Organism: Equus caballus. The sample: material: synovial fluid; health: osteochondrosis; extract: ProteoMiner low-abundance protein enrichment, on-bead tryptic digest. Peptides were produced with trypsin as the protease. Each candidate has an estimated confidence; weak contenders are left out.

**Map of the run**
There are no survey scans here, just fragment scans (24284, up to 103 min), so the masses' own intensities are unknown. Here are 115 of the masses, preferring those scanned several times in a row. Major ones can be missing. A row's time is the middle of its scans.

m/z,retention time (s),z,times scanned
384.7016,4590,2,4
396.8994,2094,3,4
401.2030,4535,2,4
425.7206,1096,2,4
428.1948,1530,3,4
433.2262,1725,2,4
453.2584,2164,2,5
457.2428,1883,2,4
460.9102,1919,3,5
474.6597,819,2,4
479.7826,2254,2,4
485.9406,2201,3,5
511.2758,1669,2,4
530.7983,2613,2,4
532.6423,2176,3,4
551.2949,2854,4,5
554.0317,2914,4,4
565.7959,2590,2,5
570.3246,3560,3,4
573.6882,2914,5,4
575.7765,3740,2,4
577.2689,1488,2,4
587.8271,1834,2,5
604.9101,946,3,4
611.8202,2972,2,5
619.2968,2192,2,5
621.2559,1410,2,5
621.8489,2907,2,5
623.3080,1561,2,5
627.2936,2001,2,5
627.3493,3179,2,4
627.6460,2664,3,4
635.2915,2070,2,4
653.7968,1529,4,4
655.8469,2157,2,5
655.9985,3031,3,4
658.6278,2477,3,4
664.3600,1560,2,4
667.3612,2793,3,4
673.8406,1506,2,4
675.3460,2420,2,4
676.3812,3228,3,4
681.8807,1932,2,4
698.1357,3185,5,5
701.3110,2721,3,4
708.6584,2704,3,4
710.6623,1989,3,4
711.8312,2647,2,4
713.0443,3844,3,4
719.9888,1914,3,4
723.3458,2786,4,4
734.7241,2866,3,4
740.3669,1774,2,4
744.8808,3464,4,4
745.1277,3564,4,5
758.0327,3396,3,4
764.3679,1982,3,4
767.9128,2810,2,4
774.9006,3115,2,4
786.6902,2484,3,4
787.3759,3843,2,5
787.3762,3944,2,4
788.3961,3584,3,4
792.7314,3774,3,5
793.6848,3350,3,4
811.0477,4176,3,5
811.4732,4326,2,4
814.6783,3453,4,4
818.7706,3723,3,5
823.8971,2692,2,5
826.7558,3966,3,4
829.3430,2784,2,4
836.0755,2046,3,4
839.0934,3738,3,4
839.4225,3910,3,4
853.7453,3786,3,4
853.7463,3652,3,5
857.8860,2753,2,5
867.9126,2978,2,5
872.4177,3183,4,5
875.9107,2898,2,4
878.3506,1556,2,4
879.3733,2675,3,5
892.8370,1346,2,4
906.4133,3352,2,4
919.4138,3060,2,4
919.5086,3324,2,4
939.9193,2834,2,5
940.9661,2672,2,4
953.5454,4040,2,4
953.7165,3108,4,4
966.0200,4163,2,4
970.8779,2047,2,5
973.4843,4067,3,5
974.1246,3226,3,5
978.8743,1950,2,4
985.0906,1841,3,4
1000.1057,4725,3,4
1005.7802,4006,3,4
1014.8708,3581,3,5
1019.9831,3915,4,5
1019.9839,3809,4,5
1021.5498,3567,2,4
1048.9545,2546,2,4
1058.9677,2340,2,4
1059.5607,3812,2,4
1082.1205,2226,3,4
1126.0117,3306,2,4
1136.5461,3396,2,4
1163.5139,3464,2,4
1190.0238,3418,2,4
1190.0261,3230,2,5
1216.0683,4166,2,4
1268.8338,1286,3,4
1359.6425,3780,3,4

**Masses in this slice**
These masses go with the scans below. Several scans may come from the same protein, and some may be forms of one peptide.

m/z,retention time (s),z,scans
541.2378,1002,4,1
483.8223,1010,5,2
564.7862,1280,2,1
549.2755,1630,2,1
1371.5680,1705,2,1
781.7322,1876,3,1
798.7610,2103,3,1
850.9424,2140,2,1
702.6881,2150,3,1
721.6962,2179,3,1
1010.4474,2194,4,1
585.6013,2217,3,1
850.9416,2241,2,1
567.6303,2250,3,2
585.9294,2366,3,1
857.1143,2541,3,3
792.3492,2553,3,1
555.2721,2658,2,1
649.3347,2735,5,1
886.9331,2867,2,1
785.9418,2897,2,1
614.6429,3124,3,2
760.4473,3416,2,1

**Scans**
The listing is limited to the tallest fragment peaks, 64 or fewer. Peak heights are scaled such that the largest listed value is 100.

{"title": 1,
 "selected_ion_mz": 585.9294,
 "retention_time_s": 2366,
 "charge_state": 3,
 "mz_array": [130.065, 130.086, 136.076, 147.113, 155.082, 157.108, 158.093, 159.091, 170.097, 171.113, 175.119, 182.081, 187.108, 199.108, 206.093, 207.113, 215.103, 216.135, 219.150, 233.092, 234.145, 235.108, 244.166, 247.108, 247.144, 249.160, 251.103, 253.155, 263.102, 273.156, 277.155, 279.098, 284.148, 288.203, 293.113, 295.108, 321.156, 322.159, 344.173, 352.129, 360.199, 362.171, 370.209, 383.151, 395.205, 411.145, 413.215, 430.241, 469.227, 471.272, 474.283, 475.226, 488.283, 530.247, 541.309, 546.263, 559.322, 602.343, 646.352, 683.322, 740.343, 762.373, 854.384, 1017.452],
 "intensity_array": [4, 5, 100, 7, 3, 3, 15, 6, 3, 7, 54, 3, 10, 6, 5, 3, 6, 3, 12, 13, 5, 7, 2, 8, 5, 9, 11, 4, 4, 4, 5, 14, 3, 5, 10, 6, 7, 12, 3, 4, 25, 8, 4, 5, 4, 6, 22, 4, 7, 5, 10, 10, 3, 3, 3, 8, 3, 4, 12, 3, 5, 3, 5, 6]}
Ion assignments: 175.12 = y1 | 360.20 = y3 | 475.23 = y4 | 546.26 = y5 | 683.32 = y6 | 740.34 = y7 | 854.38 = y8 | 1017.45 = y9 | 279.10 = b2 | 157.11 = y1-H2O | 158.09 = y1-NH3 | 251.10 = a2 | 187.11 = int(VD-CO) | 215.10 = int(VD) | 219.15 = int(FV-CO) | 235.11 = int(DF-CO) | 247.14 = int(FV) | 263.10 = int(DF) | 362.17 = int(DFV) | 136.08 = imm. Y
Putative peptide: YDFVDVYNGHAN(+0.98)GQR, secure

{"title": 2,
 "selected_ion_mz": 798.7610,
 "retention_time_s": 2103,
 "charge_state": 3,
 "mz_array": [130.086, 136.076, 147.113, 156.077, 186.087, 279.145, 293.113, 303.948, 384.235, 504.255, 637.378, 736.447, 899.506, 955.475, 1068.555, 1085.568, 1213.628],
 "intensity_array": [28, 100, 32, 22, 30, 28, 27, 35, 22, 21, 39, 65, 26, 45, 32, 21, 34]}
Ion assignments: 147.11 = y1 | 504.26 = y4 | 955.48 = y8 | 1068.56 = y9 | 384.24 = b3 | 637.38 = b6 | 736.45 = b7 | 899.51 = b8 | 1085.57 = b10 | 1213.63 = b11 | 130.09 = y1-NH3 | 186.09 = int(GQ) | 293.11 = int(YE) | 136.08 = imm. Y
Putative peptide: (+57.02)-GLRPGVVYEGQLISVQHYGHK, favoured

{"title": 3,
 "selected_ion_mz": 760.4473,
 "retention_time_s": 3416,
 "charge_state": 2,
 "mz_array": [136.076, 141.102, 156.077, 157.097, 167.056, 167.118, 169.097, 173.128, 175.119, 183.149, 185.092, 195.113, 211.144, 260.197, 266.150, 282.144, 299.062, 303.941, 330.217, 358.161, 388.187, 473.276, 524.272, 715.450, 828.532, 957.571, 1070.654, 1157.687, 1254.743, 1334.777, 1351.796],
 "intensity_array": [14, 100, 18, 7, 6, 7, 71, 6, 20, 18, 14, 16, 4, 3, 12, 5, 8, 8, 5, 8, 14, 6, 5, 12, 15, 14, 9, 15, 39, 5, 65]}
Ion assignments: 175.12 = y1 | 715.45 = y6 | 828.53 = y7 | 957.57 = y8 | 1070.65 = y9 | 1157.69 = y10 | 1254.74 = y11 | 1351.80 = y12 | 169.10 = b2 | 266.15 = b3 | 1334.78 = y12-NH3 | 141.10 = a2 | 157.10 = int(PS-CO) | 167.12 = int(PP-CO) | 185.09 = int(PS) | 195.11 = int(PP) | 282.14 = int(PPS) | 524.27 = int(PPSIE)
Putative peptide: APPPSIELTNLLVR, secure

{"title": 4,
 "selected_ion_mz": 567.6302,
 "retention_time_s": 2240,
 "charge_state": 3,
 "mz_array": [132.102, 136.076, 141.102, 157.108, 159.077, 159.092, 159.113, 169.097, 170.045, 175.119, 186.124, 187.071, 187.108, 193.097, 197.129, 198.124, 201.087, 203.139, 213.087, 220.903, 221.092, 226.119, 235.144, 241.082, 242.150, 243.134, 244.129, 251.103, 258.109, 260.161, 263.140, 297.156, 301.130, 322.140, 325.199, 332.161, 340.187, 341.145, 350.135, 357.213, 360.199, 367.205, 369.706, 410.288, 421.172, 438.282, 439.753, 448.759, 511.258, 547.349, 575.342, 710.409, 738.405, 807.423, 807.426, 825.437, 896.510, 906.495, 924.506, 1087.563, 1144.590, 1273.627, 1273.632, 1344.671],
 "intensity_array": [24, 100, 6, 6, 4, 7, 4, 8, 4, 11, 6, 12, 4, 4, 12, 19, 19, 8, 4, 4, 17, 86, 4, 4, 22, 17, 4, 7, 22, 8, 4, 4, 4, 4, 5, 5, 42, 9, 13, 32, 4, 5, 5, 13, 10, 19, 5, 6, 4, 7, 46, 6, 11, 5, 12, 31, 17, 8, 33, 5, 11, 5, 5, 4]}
Ion assignments: 132.10 = y1 | 260.16 = y2 | 357.21 = y3 | 325.20 = b3 | 438.28 = b4 | 575.34 = b5 | 738.41 = b6 | 369.71 = b6 2+ | 825.44 = b7 | 924.51 = b8 | 1087.56 = b9 | 1144.59 = b10 | 1273.63 = b11 | 1344.67 = b12 | 242.15 = y2-H2O | 243.13 = y2-NH3 | 340.19 = y3-NH3 | 807.43 = b7-H2O | 906.50 = b8-H2O | 410.29 = a4 | 547.35 = a5 | 710.41 = a6 | 896.51 = a8 | 141.10 = int(PA-CO) | 159.08 = int(GE-CO) | 159.11 = int(SV-CO) | 169.10 = int(PA) | 187.07 = int(GE) | 187.11 = int(SV) | 193.10 = int(YG-CO) | 198.12 = int(PQ-CO) | 201.09 = int(EA) | 221.09 = int(YG) | 226.12 = int(PQ) | 235.14 = int(VY-CO) | 251.10 = int(YS) | 258.11 = int(GEA) | 263.14 = int(VY) | 297.16 = int(APQ) | 301.13 = int(HY) | 350.14 = int(YGE) | 421.17 = int(YGEA) | 136.08 = imm. Y
Putative peptide: RPAIHYSVYGEAPQI, secure

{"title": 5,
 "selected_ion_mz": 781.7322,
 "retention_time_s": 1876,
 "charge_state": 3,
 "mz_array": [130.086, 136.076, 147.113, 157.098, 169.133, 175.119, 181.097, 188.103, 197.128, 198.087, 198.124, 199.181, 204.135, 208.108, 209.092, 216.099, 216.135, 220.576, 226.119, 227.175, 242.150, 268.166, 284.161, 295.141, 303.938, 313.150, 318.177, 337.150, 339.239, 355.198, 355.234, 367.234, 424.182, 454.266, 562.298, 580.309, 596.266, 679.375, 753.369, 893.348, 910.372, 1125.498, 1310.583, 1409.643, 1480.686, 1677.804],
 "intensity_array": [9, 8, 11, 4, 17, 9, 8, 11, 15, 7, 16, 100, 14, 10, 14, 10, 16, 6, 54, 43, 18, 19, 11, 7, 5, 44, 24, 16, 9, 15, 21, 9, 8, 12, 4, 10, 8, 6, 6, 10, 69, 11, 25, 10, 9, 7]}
Ion assignments: 147.11 = y1 | 204.14 = y2 | 318.18 = y3 | 596.27 = y5 | 910.37 = y8 | 1125.50 = y10 | 1310.58 = y12 | 1409.64 = y13 | 1480.69 = y14 | 227.18 = b2 | 355.23 = b3 | 130.09 = y1-NH3 | 893.35 = y8-NH3 | 199.18 = a2 | 157.10 = int(VG) | 169.13 = int(PV-CO) | 188.10 = int(QS-CO) | 197.13 = int(PV) | 198.09 = int(QS-H2O) | 198.12 = int(QP-CO) | 216.10 = int(QS) | 216.14 = int(SK) | 226.12 = int(QP) | 242.15 = int(IQ) | 268.17 = int(PVA) | 284.16 = int(SPV) | 295.14 = int(PQS-H2O) | 313.15 = int(PQS) | 355.20 = int(SPVA) | 367.23 = int(PVAV) | 580.31 = int(PQSPVA) | 136.08 = imm. Y
Putative peptide: IIQPQSPVAVGQSKPGC(+57.02)YDNGK, secure

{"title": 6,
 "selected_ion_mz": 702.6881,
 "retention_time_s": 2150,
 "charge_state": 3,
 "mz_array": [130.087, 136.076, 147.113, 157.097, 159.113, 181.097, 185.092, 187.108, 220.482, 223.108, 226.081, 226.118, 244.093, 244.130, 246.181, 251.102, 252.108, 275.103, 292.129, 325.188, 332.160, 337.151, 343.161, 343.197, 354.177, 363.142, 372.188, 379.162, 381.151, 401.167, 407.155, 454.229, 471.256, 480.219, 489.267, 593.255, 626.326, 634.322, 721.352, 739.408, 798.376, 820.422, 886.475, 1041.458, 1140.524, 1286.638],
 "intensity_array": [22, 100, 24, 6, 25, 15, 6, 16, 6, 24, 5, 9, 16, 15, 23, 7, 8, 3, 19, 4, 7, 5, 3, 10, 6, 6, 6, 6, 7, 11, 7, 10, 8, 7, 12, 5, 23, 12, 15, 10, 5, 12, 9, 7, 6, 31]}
Ion assignments: 147.11 = y1 | 246.18 = y2 | 489.27 = y4 | 626.33 = y5 | 739.41 = y6 | 886.48 = y7 | 1286.64 = y11 | 187.11 = b2 | 593.26 = b5 | 721.35 = b6 | 820.42 = b7 | 130.09 = y1-NH3 | 471.26 = y4-H2O | 332.16 = b3-H2O | 159.11 = a2 | 157.10 = int(PS-CO) | 185.09 = int(PS) | 223.11 = int(SY-CO) | 244.09 = int(QD) | 244.13 = int(DK) | 251.10 = int(SY) | 252.11 = int(HN) | 292.13 = int(YQ) | 343.16 = int(NEV) | 343.20 = int(DKV) | 363.14 = int(HNE-H2O) | 372.19 = int(QDK) | 379.16 = int(SYQ) | 381.15 = int(HNE) | 401.17 = int(PSTD) | 407.16 = int(YQD) | 480.22 = int(HNEV) | 136.08 = imm. Y
Putative peptide: VSYQDKVPSTDFLHNEVK, secure

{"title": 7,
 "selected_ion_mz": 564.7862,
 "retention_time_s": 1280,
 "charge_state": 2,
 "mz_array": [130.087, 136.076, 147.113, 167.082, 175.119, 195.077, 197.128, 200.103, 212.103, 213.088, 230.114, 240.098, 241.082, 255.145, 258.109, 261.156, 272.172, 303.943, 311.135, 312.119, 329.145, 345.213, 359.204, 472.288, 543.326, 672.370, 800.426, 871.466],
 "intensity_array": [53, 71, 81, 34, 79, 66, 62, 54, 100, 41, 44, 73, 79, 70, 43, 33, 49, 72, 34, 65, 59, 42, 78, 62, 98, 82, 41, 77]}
Ion assignments: 175.12 = y1 | 272.17 = y2 | 359.20 = y3 | 472.29 = y4 | 543.33 = y5 | 672.37 = y6 | 800.43 = y7 | 871.47 = y8 | 258.11 = b2 | 329.15 = b3 | 255.15 = y2-NH3 | 240.10 = b2-H2O | 241.08 = b2-NH3 | 311.14 = b3-H2O | 312.12 = b3-NH3 | 230.11 = a2 | 200.10 = int(AQ)
Putative peptide: QEAQEALSPR, secure

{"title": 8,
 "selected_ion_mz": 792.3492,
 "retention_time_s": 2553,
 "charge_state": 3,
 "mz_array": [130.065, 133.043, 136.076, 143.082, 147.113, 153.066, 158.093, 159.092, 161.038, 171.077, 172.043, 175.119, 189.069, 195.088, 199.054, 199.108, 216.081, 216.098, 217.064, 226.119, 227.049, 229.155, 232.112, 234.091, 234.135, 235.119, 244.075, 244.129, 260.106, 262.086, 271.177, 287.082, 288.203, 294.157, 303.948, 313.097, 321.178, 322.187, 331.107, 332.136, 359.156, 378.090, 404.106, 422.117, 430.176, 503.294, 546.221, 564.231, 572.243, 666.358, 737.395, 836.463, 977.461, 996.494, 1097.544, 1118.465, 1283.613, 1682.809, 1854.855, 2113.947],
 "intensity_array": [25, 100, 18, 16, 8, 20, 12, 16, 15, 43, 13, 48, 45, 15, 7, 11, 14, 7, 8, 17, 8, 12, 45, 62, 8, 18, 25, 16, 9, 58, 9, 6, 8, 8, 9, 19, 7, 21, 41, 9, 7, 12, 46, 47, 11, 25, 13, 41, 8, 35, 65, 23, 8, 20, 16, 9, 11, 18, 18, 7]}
Ion assignments: 175.12 = y1 | 288.20 = y2 | 503.29 = y4 | 666.36 = y5 | 737.40 = y6 | 836.46 = y7 | 996.49 = y8 | 1097.54 = y9 | 1283.61 = y10 | 1682.81 = y14 | 1854.86 = y16 | 977.46 = y17 2+ | 2113.95 = y18 | 262.09 = b2 | 422.12 = b3 | 158.09 = y1-NH3 | 271.18 = y2-NH3 | 244.08 = b2-H2O | 404.11 = b3-H2O | 133.04 = a1 | 234.09 = a2 | 216.10 = int(SQ) | 232.11 = int(C(+57.02)V-CO) | 260.11 = int(C(+57.02)V) | 136.08 = imm. Y | 159.09 = imm. W
Putative peptide: C(+57.02)TC(+57.02)VGN(+0.98)GRGEWTC(+57.02)VAYSQLR, favoured

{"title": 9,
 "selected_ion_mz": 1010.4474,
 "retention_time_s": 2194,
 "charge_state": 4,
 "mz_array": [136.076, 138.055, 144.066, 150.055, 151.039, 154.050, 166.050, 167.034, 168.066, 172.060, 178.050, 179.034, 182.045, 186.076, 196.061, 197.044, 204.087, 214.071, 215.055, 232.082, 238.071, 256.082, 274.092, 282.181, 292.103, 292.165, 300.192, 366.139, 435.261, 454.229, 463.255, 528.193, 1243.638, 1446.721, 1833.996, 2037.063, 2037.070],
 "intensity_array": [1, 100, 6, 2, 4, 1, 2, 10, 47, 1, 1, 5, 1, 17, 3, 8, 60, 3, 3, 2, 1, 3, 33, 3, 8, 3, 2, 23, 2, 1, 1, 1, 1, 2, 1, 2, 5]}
Ion assignments: 454.23 = y4 | 1243.64 = y12 | 300.19 = b3 | 463.26 = b4 | 282.18 = b3-H2O | 435.26 = a4 | 138.06 = HexNAc fragment oxonium | 144.07 = HexNAc fragment oxonium | 168.07 = HexNAc-2H2O oxonium | 186.08 = HexNAc-H2O oxonium | 204.09 = HexNAc oxonium | 274.09 = NeuAc-H2O oxonium | 292.10 = NeuAc oxonium | 366.14 = HexHexNAc oxonium | 528.19 = Hex2HexNAc oxonium | 1834.00 = Y0 | 2037.06 = Y1 | 292.17 = int(YK) | 136.08 = imm. Y
Putative peptide: LSVYKPLAGN(+2204.77)HSLYGSK, probable

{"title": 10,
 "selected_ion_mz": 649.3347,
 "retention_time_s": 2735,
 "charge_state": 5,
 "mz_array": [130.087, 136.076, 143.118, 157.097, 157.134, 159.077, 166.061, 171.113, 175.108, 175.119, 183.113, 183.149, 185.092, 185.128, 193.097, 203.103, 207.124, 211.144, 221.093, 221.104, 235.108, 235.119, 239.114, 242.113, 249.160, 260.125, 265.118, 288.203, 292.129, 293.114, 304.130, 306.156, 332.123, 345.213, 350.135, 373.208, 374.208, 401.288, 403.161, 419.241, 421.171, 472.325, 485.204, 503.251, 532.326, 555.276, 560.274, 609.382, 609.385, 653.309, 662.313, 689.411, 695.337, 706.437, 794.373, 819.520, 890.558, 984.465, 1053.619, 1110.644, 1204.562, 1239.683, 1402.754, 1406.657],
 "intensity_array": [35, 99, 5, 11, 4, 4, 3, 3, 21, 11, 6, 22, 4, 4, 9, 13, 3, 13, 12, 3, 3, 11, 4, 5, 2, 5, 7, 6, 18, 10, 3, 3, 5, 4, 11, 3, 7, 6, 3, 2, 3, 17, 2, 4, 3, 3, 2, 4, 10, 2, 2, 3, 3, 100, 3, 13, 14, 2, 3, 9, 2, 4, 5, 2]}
Ion assignments: none made
Putative peptide: no peptide assigned

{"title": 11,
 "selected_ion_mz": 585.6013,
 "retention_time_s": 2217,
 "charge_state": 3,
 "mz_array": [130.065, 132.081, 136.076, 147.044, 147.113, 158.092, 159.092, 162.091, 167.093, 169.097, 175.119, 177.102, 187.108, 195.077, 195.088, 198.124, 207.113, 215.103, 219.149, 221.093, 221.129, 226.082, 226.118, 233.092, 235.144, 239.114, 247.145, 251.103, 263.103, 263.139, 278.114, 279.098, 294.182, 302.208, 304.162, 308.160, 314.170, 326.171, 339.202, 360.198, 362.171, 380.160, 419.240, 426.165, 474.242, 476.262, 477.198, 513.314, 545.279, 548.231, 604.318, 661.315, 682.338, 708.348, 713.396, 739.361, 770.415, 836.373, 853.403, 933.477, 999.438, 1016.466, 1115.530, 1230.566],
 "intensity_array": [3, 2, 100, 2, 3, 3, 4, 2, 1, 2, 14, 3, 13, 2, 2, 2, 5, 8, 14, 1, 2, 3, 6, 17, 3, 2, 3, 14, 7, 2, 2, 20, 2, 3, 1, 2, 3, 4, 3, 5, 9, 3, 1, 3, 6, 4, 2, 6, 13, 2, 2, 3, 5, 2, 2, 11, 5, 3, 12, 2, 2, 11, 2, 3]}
Relative to scan 1, this peptide measures about 0.98 Da lighter. Shared peaks include that scan's b2, y1 and y3. Shifted by that mass: that scan's y4 to 474.24, y5 to 545.28, y6 to 682.34, y7 to 739.36, y8 to 853.40.
Ion assignments: 175.12 = y1 | 360.20 = y3 | 474.24 = y4 | 545.28 = y5 | 682.34 = y6 | 739.36 = y7 | 853.40 = y8 | 1016.47 = y9 | 1115.53 = y10 | 1230.57 = y11 | 279.10 = b2 | 426.17 = b3 | 158.09 = y1-NH3 | 836.37 = y8-NH3 | 999.44 = y9-NH3 | 251.10 = a2 | 167.09 = int(GH-CO) | 187.11 = int(VD-CO) | 195.09 = int(GH) | 215.10 = int(VD) | 219.15 = int(FV-CO) | 235.14 = int(VY-CO) | 247.15 = int(FV) | 263.10 = int(DF) | 263.14 = int(VY) | 278.11 = int(YN) | 314.17 = int(VDV) | 362.17 = int(DFV) | 477.20 = int(DFVD) | 136.08 = imm. Y
Putative peptide: YDFVDVYNGHANGQR, secure

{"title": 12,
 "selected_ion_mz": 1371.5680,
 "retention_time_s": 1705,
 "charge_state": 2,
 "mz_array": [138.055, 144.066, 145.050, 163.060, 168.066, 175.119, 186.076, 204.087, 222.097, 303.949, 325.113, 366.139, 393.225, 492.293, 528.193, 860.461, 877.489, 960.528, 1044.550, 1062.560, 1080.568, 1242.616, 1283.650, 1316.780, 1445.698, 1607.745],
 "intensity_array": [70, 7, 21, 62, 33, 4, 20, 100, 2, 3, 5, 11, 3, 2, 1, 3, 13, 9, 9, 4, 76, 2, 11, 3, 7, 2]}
Ion assignments: 175.12 = y1 | 393.23 = y3 | 492.29 = y4 | 138.06 = HexNAc fragment oxonium | 144.07 = HexNAc fragment oxonium | 168.07 = HexNAc-2H2O oxonium | 186.08 = HexNAc-H2O oxonium | 204.09 = HexNAc oxonium | 366.14 = HexHexNAc oxonium | 528.19 = Hex2HexNAc oxonium | 877.49 = Y0 | 1080.57 = Y1 | 1283.65 = Y2 | 1445.70 = Y3 | 1607.75 = Y4
Putative peptide: N(+1864.63)GTLVAFR, probable

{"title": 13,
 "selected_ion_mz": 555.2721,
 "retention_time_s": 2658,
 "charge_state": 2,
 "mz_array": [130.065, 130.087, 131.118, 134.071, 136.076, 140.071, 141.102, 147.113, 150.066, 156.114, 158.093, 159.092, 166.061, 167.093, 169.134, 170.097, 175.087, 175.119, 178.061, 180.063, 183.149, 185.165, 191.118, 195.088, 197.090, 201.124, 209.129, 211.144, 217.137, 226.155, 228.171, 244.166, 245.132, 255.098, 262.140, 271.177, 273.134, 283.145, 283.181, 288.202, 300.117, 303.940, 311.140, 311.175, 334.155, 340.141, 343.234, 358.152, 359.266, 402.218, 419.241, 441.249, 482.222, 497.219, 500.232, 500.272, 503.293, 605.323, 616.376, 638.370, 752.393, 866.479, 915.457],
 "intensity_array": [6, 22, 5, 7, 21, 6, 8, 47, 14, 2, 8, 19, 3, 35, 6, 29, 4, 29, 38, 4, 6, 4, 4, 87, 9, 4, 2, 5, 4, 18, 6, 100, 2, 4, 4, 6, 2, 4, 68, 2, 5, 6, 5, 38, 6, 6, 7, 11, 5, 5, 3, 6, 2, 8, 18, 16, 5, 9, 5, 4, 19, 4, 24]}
Ion assignments: 175.12 = y1 | 288.20 = y2 | 419.24 = y3 | 605.32 = y4 | 752.39 = y5 | 915.46 = y6 | 195.09 = b2 | 358.15 = b3 | 158.09 = y1-NH3 | 271.18 = y2-NH3 | 402.22 = y3-NH3 | 340.14 = b3-H2O | 167.09 = a2 | 497.22 = int(YFW) | 136.08 = imm. Y | 159.09 = imm. W
Putative peptide: GHYFWMLR, secure

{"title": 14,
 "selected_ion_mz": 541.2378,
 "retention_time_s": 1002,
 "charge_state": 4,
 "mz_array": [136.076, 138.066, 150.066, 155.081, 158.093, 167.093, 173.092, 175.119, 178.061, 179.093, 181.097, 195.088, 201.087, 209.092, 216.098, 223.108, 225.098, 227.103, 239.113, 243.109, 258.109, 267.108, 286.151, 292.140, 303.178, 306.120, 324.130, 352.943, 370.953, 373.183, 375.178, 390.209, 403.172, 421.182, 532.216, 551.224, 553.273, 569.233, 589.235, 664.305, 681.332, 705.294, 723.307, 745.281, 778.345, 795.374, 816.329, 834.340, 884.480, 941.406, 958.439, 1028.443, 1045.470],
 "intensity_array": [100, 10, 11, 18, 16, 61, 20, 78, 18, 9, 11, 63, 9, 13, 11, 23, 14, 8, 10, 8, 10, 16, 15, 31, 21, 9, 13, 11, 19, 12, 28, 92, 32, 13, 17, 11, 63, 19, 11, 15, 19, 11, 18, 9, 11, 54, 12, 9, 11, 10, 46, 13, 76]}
Ion assignments: 175.12 = y1 | 303.18 = y2 | 390.21 = y3 | 553.27 = y4 | 681.33 = y5 | 795.37 = y6 | 958.44 = y7 | 1045.47 = y8 | 258.11 = b3 | 158.09 = y1-NH3 | 286.15 = y2-NH3 | 373.18 = y3-NH3 | 664.31 = y5-NH3 | 778.35 = y6-NH3 | 941.41 = y7-NH3 | 1028.44 = y8-NH3 | 155.08 = int(PG) | 167.09 = int(GH-CO) | 173.09 = int(AE-CO) | 195.09 = int(GH) | 201.09 = int(AE) | 209.09 = int(EP-H2O) | 216.10 = int(SQ) | 225.10 = int(HS) | 227.10 = int(EP) | 239.11 = int(HE-CO) | 243.11 = int(NQ) | 267.11 = int(HE) | 292.14 = int(PGH) | 306.12 = int(GHE-H2O) | 324.13 = int(GHE) | 421.18 = int(EPGH) | 569.23 = int(YNQY) | 136.08 = imm. Y
Putative peptide: GAEPGHEGSTGHSYNQYSQR, probable

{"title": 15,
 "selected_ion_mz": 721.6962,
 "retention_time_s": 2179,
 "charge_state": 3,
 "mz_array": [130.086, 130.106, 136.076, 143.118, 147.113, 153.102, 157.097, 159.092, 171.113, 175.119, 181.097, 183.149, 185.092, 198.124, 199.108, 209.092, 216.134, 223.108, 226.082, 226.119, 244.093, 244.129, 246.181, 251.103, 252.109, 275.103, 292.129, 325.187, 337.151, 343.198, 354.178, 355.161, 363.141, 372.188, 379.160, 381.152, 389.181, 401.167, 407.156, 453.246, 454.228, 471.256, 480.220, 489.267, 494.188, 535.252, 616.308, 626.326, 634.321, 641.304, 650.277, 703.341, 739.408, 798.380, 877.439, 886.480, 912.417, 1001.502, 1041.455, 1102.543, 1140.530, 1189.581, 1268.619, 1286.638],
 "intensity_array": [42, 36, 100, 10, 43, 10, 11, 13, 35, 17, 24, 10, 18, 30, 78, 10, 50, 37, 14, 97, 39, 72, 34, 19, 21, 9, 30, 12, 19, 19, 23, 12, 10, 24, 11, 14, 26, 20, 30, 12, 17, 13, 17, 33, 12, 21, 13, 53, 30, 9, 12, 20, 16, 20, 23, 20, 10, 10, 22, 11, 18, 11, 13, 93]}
Against scan 6, this peptide measures about 57.02 Da heavier. The peaks in common include that scan's y1, y2, y4, y5, y6, y7 and y11. Moved by the same mass: that scan's b2 to 244.13, b5 to 650.28, b7 to 877.44.
Ion assignments: 147.11 = y1 | 246.18 = y2 | 489.27 = y4 | 626.33 = y5 | 739.41 = y6 | 886.48 = y7 | 1001.50 = y8 | 1102.54 = y9 | 1189.58 = y10 | 1286.64 = y11 | 157.10 = b1 | 244.13 = b2 | 535.25 = b4 | 650.28 = b5 | 877.44 = b7 | 130.09 = y1-NH3 | 471.26 = y4-H2O | 1268.62 = y11-H2O | 226.12 = b2-H2O | 389.18 = b3-H2O | 216.13 = a2 | 185.09 = int(PS) | 223.11 = int(SY-CO) | 244.09 = int(QD) | 251.10 = int(SY) | 252.11 = int(HN) | 292.13 = int(YQ) | 343.20 = int(DKV) | 363.14 = int(HNE-H2O) | 372.19 = int(QDK) | 379.16 = int(SYQ) | 381.15 = int(HNE) | 401.17 = int(PSTD) | 407.16 = int(YQD) | 480.22 = int(HNEV) | 494.19 = int(SYQD) | 136.08 = imm. Y
Putative peptide: (+57.02)-VSYQDKVPSTDFLHNEVK, probable

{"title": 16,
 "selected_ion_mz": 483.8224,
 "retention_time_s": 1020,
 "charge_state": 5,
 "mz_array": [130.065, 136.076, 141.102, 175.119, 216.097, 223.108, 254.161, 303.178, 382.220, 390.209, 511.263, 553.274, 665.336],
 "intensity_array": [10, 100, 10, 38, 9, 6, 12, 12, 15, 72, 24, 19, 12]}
Relative to scan 14, the neutral mass is about 253.15 Da heavier. The peaks in common include that scan's y1, y2, y3 and y4. Shifted by that mass: scan 14's b3 to 511.26 (b5 here).
Ion assignments: 175.12 = y1 | 303.18 = y2 | 390.21 = y3 | 553.27 = y4 | 254.16 = b2 | 382.22 = b4 | 511.26 = b5 | 665.34 = b7 | 216.10 = int(SQ) | 136.08 = imm. Y
Putative peptide: RPGAEPGHEGSTGHSYNQYSQR, probable

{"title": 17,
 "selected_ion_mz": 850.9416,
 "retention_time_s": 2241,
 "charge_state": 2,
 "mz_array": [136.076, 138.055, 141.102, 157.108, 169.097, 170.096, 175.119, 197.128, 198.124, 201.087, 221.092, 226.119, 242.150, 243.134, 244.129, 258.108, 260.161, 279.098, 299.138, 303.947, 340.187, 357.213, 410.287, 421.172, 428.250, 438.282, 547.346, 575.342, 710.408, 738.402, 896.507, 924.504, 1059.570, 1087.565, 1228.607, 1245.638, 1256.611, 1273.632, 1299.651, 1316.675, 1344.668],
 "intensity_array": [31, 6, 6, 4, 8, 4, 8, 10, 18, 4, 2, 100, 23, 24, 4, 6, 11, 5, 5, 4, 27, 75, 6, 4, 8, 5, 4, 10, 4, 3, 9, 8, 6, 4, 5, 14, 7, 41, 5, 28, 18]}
Same neutral mass as scan 4, in a different charge state and at about the same time. Recurring here: scan 4's b5, b6, b8, b9, b11, b12, y2 and y3.
Ion assignments: 260.16 = y2 | 357.21 = y3 | 428.25 = y4 | 438.28 = b4 | 575.34 = b5 | 738.40 = b6 | 924.50 = b8 | 1087.57 = b9 | 1273.63 = b11 | 1344.67 = b12 | 242.15 = y2-H2O | 243.13 = y2-NH3 | 340.19 = y3-NH3 | 1256.61 = b11-NH3 | 410.29 = a4 | 547.35 = a5 | 710.41 = a6 | 896.51 = a8 | 1059.57 = a9 | 1245.64 = a11 | 1316.68 = a12 | 141.10 = int(PA-CO) | 169.10 = int(PA) | 198.12 = int(PQ-CO) | 201.09 = int(EA) | 221.09 = int(YG) | 226.12 = int(PQ) | 258.11 = int(GEA) | 421.17 = int(YGEA) | 136.08 = imm. Y
Putative peptide: RPAIHYSVYGEAPQI, secure

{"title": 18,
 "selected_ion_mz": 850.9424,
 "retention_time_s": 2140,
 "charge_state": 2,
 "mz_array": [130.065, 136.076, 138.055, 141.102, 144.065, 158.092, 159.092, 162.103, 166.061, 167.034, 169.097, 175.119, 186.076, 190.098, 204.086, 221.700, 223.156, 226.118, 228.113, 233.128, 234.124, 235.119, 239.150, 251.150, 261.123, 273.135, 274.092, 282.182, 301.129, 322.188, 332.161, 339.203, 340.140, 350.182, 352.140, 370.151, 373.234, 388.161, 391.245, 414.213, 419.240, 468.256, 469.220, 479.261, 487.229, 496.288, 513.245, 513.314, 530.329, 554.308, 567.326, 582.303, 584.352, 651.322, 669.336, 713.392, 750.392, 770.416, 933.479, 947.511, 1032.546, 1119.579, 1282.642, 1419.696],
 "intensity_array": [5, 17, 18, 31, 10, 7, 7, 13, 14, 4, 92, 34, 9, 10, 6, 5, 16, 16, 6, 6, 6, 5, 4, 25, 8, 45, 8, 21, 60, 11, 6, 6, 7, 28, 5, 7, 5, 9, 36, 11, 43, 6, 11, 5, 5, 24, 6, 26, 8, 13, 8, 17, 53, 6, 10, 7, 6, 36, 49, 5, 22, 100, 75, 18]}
Ion assignments: 175.12 = y1 | 513.31 = y4 | 584.35 = y5 | 713.39 = y6 | 770.42 = y7 | 933.48 = y8 | 1032.55 = y9 | 1119.58 = y10 | 1282.64 = y11 | 1419.70 = y12 | 169.10 = b2 | 282.18 = b3 | 419.24 = b4 | 582.30 = b5 | 669.34 = b6 | 158.09 = y1-NH3 | 496.29 = y4-NH3 | 567.33 = y5-NH3 | 651.32 = b6-H2O | 750.39 = b7-H2O | 141.10 = a2 | 391.25 = a4 | 554.31 = a5 | 223.16 = int(IH-CO) | 226.12 = int(PQ) | 251.15 = int(IH) | 273.14 = int(HY-CO) | 301.13 = int(HY) | 322.19 = int(AIH) | 339.20 = int(PQI) | 370.15 = int(HYS-H2O) | 388.16 = int(HYS) | 414.21 = int(IHY) | 487.23 = int(HYSV) | 136.08 = imm. Y
Putative peptide: PAIHYSVYGEAPQIR, secure

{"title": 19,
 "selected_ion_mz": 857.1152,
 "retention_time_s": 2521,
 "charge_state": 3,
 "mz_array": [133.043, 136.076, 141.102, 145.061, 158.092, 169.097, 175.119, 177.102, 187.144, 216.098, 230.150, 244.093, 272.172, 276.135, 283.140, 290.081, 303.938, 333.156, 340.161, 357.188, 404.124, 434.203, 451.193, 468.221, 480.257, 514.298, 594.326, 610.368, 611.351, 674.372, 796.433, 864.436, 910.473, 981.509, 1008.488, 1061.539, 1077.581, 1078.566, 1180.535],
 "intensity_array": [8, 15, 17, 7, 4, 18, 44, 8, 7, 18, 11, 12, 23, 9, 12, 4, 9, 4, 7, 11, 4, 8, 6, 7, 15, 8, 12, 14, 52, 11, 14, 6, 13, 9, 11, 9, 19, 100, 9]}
Ion assignments: 175.12 = y1 | 514.30 = y4 | 611.35 = y5 | 796.43 = y7 | 910.47 = y8 | 981.51 = y9 | 1078.57 = y10 | 230.15 = b2 | 674.37 = b6 | 158.09 = y1-NH3 | 594.33 = y5-NH3 | 1061.54 = y10-NH3 | 141.10 = int(PA-CO) | 169.10 = int(PA) | 276.14 = int(FQ) | 283.14 = int(PAN) | 333.16 = int(GFQ) | 340.16 = int(PANG) | 434.20 = int(TGFQ) | 468.22 = int(PANGQ)
Putative peptide: TKTETITGFQVDAVPANGQPPIQ(+0.98)R, probable

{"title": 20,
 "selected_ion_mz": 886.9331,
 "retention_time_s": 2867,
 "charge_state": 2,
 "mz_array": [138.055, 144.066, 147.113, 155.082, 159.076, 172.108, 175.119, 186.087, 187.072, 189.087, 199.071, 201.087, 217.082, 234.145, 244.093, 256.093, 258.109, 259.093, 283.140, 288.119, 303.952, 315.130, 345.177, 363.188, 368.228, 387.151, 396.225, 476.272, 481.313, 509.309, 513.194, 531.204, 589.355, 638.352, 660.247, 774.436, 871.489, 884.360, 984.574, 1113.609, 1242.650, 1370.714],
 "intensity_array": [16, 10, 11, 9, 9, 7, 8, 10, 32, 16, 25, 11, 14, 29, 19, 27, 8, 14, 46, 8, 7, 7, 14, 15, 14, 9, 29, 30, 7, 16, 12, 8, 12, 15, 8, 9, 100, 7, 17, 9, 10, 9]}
Ion assignments: 147.11 = y1 | 234.15 = y2 | 363.19 = y3 | 476.27 = y4 | 589.36 = y5 | 774.44 = y7 | 871.49 = y8 | 984.57 = y9 | 1113.61 = y10 | 1242.65 = y11 | 1370.71 = y13 | 217.08 = b2 | 531.20 = b6 | 660.25 = b7 | 345.18 = y3-H2O | 199.07 = b2-H2O | 256.09 = b3-H2O | 513.19 = b6-H2O | 884.36 = b9-H2O | 189.09 = a2 | 155.08 = int(PG) | 159.08 = int(TG) | 186.09 = int(GQ) | 187.07 = int(GE) | 201.09 = int(AE) | 244.09 = int(GEG) | 258.11 = int(EGA) | 259.09 = int(EE) | 283.14 = int(PGQ) | 288.12 = int(TGE) | 315.13 = int(GEGA) | 387.15 = int(EGAE) | 396.23 = int(LPGQ) | 509.31 = int(PGQIL) | 638.35 = int(PGQILE)
Putative peptide: DTGEGAEELPGQILESK, secure

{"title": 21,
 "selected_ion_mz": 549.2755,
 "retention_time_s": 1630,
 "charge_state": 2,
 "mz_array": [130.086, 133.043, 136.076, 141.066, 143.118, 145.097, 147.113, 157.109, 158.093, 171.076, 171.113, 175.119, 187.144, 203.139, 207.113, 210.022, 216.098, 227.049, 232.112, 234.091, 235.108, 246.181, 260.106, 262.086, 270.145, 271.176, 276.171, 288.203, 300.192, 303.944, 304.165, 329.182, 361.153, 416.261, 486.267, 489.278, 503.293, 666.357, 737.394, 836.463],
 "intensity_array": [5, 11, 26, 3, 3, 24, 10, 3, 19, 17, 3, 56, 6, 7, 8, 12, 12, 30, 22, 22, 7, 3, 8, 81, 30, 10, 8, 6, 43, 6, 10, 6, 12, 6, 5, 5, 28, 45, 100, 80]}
Ion assignments: 175.12 = y1 | 288.20 = y2 | 416.26 = y3 | 503.29 = y4 | 666.36 = y5 | 737.39 = y6 | 836.46 = y7 | 262.09 = b2 | 361.15 = b3 | 157.11 = y1-H2O | 158.09 = y1-NH3 | 271.18 = y2-NH3 | 486.27 = y4-NH3 | 234.09 = a2 | 143.12 = int(VA-CO) | 171.11 = int(VA) | 207.11 = int(AY-CO) | 216.10 = int(SQ) | 232.11 = int(C(+57.02)V-CO) | 235.11 = int(AY) | 260.11 = int(C(+57.02)V) | 329.18 = int(SQL) | 133.04 = imm. C(cam) | 136.08 = imm. Y
Putative peptide: TC(+57.02)VAYSQLR, secure

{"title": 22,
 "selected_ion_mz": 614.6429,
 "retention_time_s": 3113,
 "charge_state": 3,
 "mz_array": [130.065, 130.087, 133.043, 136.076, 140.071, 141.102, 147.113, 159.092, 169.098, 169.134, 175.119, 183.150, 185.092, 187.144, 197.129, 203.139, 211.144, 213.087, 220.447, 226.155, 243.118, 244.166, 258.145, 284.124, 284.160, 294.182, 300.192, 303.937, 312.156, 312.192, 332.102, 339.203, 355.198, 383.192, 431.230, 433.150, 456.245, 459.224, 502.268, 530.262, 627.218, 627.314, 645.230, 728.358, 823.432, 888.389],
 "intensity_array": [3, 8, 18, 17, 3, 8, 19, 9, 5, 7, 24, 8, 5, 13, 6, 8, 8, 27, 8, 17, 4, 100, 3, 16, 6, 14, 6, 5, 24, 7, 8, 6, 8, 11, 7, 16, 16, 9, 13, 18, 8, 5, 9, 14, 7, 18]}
Ion assignments: 147.11 = y1 | 244.17 = y2 | 456.25 = y4 | 728.36 = y7 | 888.39 = y8 | 169.10 = b2 | 284.12 = b3 | 383.19 = b4 | 530.26 = b5 | 627.31 = b6 | 130.09 = y1-NH3 | 226.16 = y2-H2O | 823.43 = b8-H2O | 141.10 = a2 | 355.20 = a4 | 502.27 = a5 | 183.15 = int(PL-CO) | 185.09 = int(PD-CO) | 211.14 = int(PL) | 213.09 = int(PD) | 294.18 = int(PLT-H2O) | 312.16 = int(PDV) | 312.19 = int(PLT) | 332.10 = int(C(+57.02)GN) | 433.15 = int(C(+57.02)GNT) | 459.22 = int(PDVF) | 133.04 = imm. C(cam)
Putative peptide: APDVFPLTIC(+57.02)GNTPDPK, secure

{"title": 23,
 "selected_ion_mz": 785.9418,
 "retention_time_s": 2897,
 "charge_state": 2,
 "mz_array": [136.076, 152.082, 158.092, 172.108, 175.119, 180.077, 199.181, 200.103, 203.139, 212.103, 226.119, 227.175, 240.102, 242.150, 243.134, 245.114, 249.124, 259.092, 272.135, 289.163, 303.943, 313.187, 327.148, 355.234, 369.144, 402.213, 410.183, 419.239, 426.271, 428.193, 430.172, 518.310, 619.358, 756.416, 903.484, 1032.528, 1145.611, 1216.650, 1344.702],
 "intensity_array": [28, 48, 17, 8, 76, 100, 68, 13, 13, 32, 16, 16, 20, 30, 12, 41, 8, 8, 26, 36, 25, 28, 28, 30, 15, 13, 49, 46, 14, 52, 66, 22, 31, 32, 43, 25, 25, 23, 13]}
Ion assignments: 175.12 = y1 | 419.24 = y3 | 518.31 = y4 | 619.36 = y5 | 756.42 = y6 | 903.48 = y7 | 1032.53 = y8 | 1145.61 = y9 | 1216.65 = y10 | 1344.70 = y11 | 227.18 = b2 | 355.23 = b3 | 426.27 = b4 | 158.09 = y1-NH3 | 402.21 = y3-NH3 | 199.18 = a2 | 172.11 = int(QA-CO) | 200.10 = int(QA) | 242.15 = int(LQ) | 243.13 = int(LE) | 313.19 = int(LQA)
Putative peptide: ILQALEFHTVPFR, secure

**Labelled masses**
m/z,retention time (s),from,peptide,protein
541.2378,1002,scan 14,GAEPGHEGSTGHSYNQYSQR,FN1
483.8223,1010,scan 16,RPGAEPGHEGSTGHSYNQYSQR,FN1
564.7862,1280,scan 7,QEAQEALSPR,CGREF1
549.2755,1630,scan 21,TC(+57.02)VAYSQLR,FN1
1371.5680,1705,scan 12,N(+1864.63)GTLVAFR,SMB domain-containing protein (F6VTD3)
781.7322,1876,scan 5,IIQPQSPVAVGQSKPGC(+57.02)YDNGK,FN1
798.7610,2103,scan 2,(+57.02)-GLRPGVVYEGQLISVQHYGHK (uncertain),"FN1, if the peptide is right"
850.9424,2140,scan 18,PAIHYSVYGEAPQIR,SMB domain-containing protein (F6VTD3)
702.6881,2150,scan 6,VSYQDKVPSTDFLHNEVK,SMB domain-containing protein (F6VTD3)
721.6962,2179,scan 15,(+57.02)-VSYQDKVPSTDFLHNEVK,SMB domain-containing protein (F6VTD3)
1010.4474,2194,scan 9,LSVYKPLAGN(+2204.77)HSLYGSK,APOH
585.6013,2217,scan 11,YDFVDVYNGHANGQR,PCOLCE2
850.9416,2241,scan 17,RPAIHYSVYGEAPQI,SMB domain-containing protein (F6VTD3)
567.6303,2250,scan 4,RPAIHYSVYGEAPQI,SMB domain-containing protein (F6VTD3)
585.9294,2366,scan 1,YDFVDVYNGHAN(+0.98)GQR,PCOLCE2
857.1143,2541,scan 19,TKTETITGFQVDAVPANGQPPIQ(+0.98)R,FN1
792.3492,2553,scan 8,C(+57.02)TC(+57.02)VGN(+0.98)GRGEWTC(+57.02)VAYSQLR (uncertain),"FN1, if the peptide is right"
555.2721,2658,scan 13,GHYFWMLR,SMB domain-containing protein (F6VTD3)
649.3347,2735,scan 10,no label,-
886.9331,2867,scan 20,DTGEGAEELPGQILESK,CGREF1
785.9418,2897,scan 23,ILQALEFHTVPFR,LGALS3BP
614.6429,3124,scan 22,APDVFPLTIC(+57.02)GNTPDPK,IGHM
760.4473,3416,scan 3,APPPSIELTNLLVR,FN1

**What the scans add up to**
- Scans 3, 5, 14, 16, 19 and 21: 6 peptides of Fibronectin (FN1, Q28377). These scans cover residues 36-57, 507-515, 1379-1392, 1927-1950 and 2426-2447 of its 2477 residues. Scans 2 and 8 may belong here too.
- Scans 4, 6, 12, 13, 15, 17 and 18: 5 peptides of SMB domain-containing protein (F6VTD3). These scans cover residues 125-140, 251-266 and 291-308 of its 374 residues.
- Scans 7 and 20: 2 peptides of Cell growth regulator with EF hand domain protein 1 (CGREF1, F6RYJ8). These scans cover residues 197-206 and 251-267 of its 285 residues.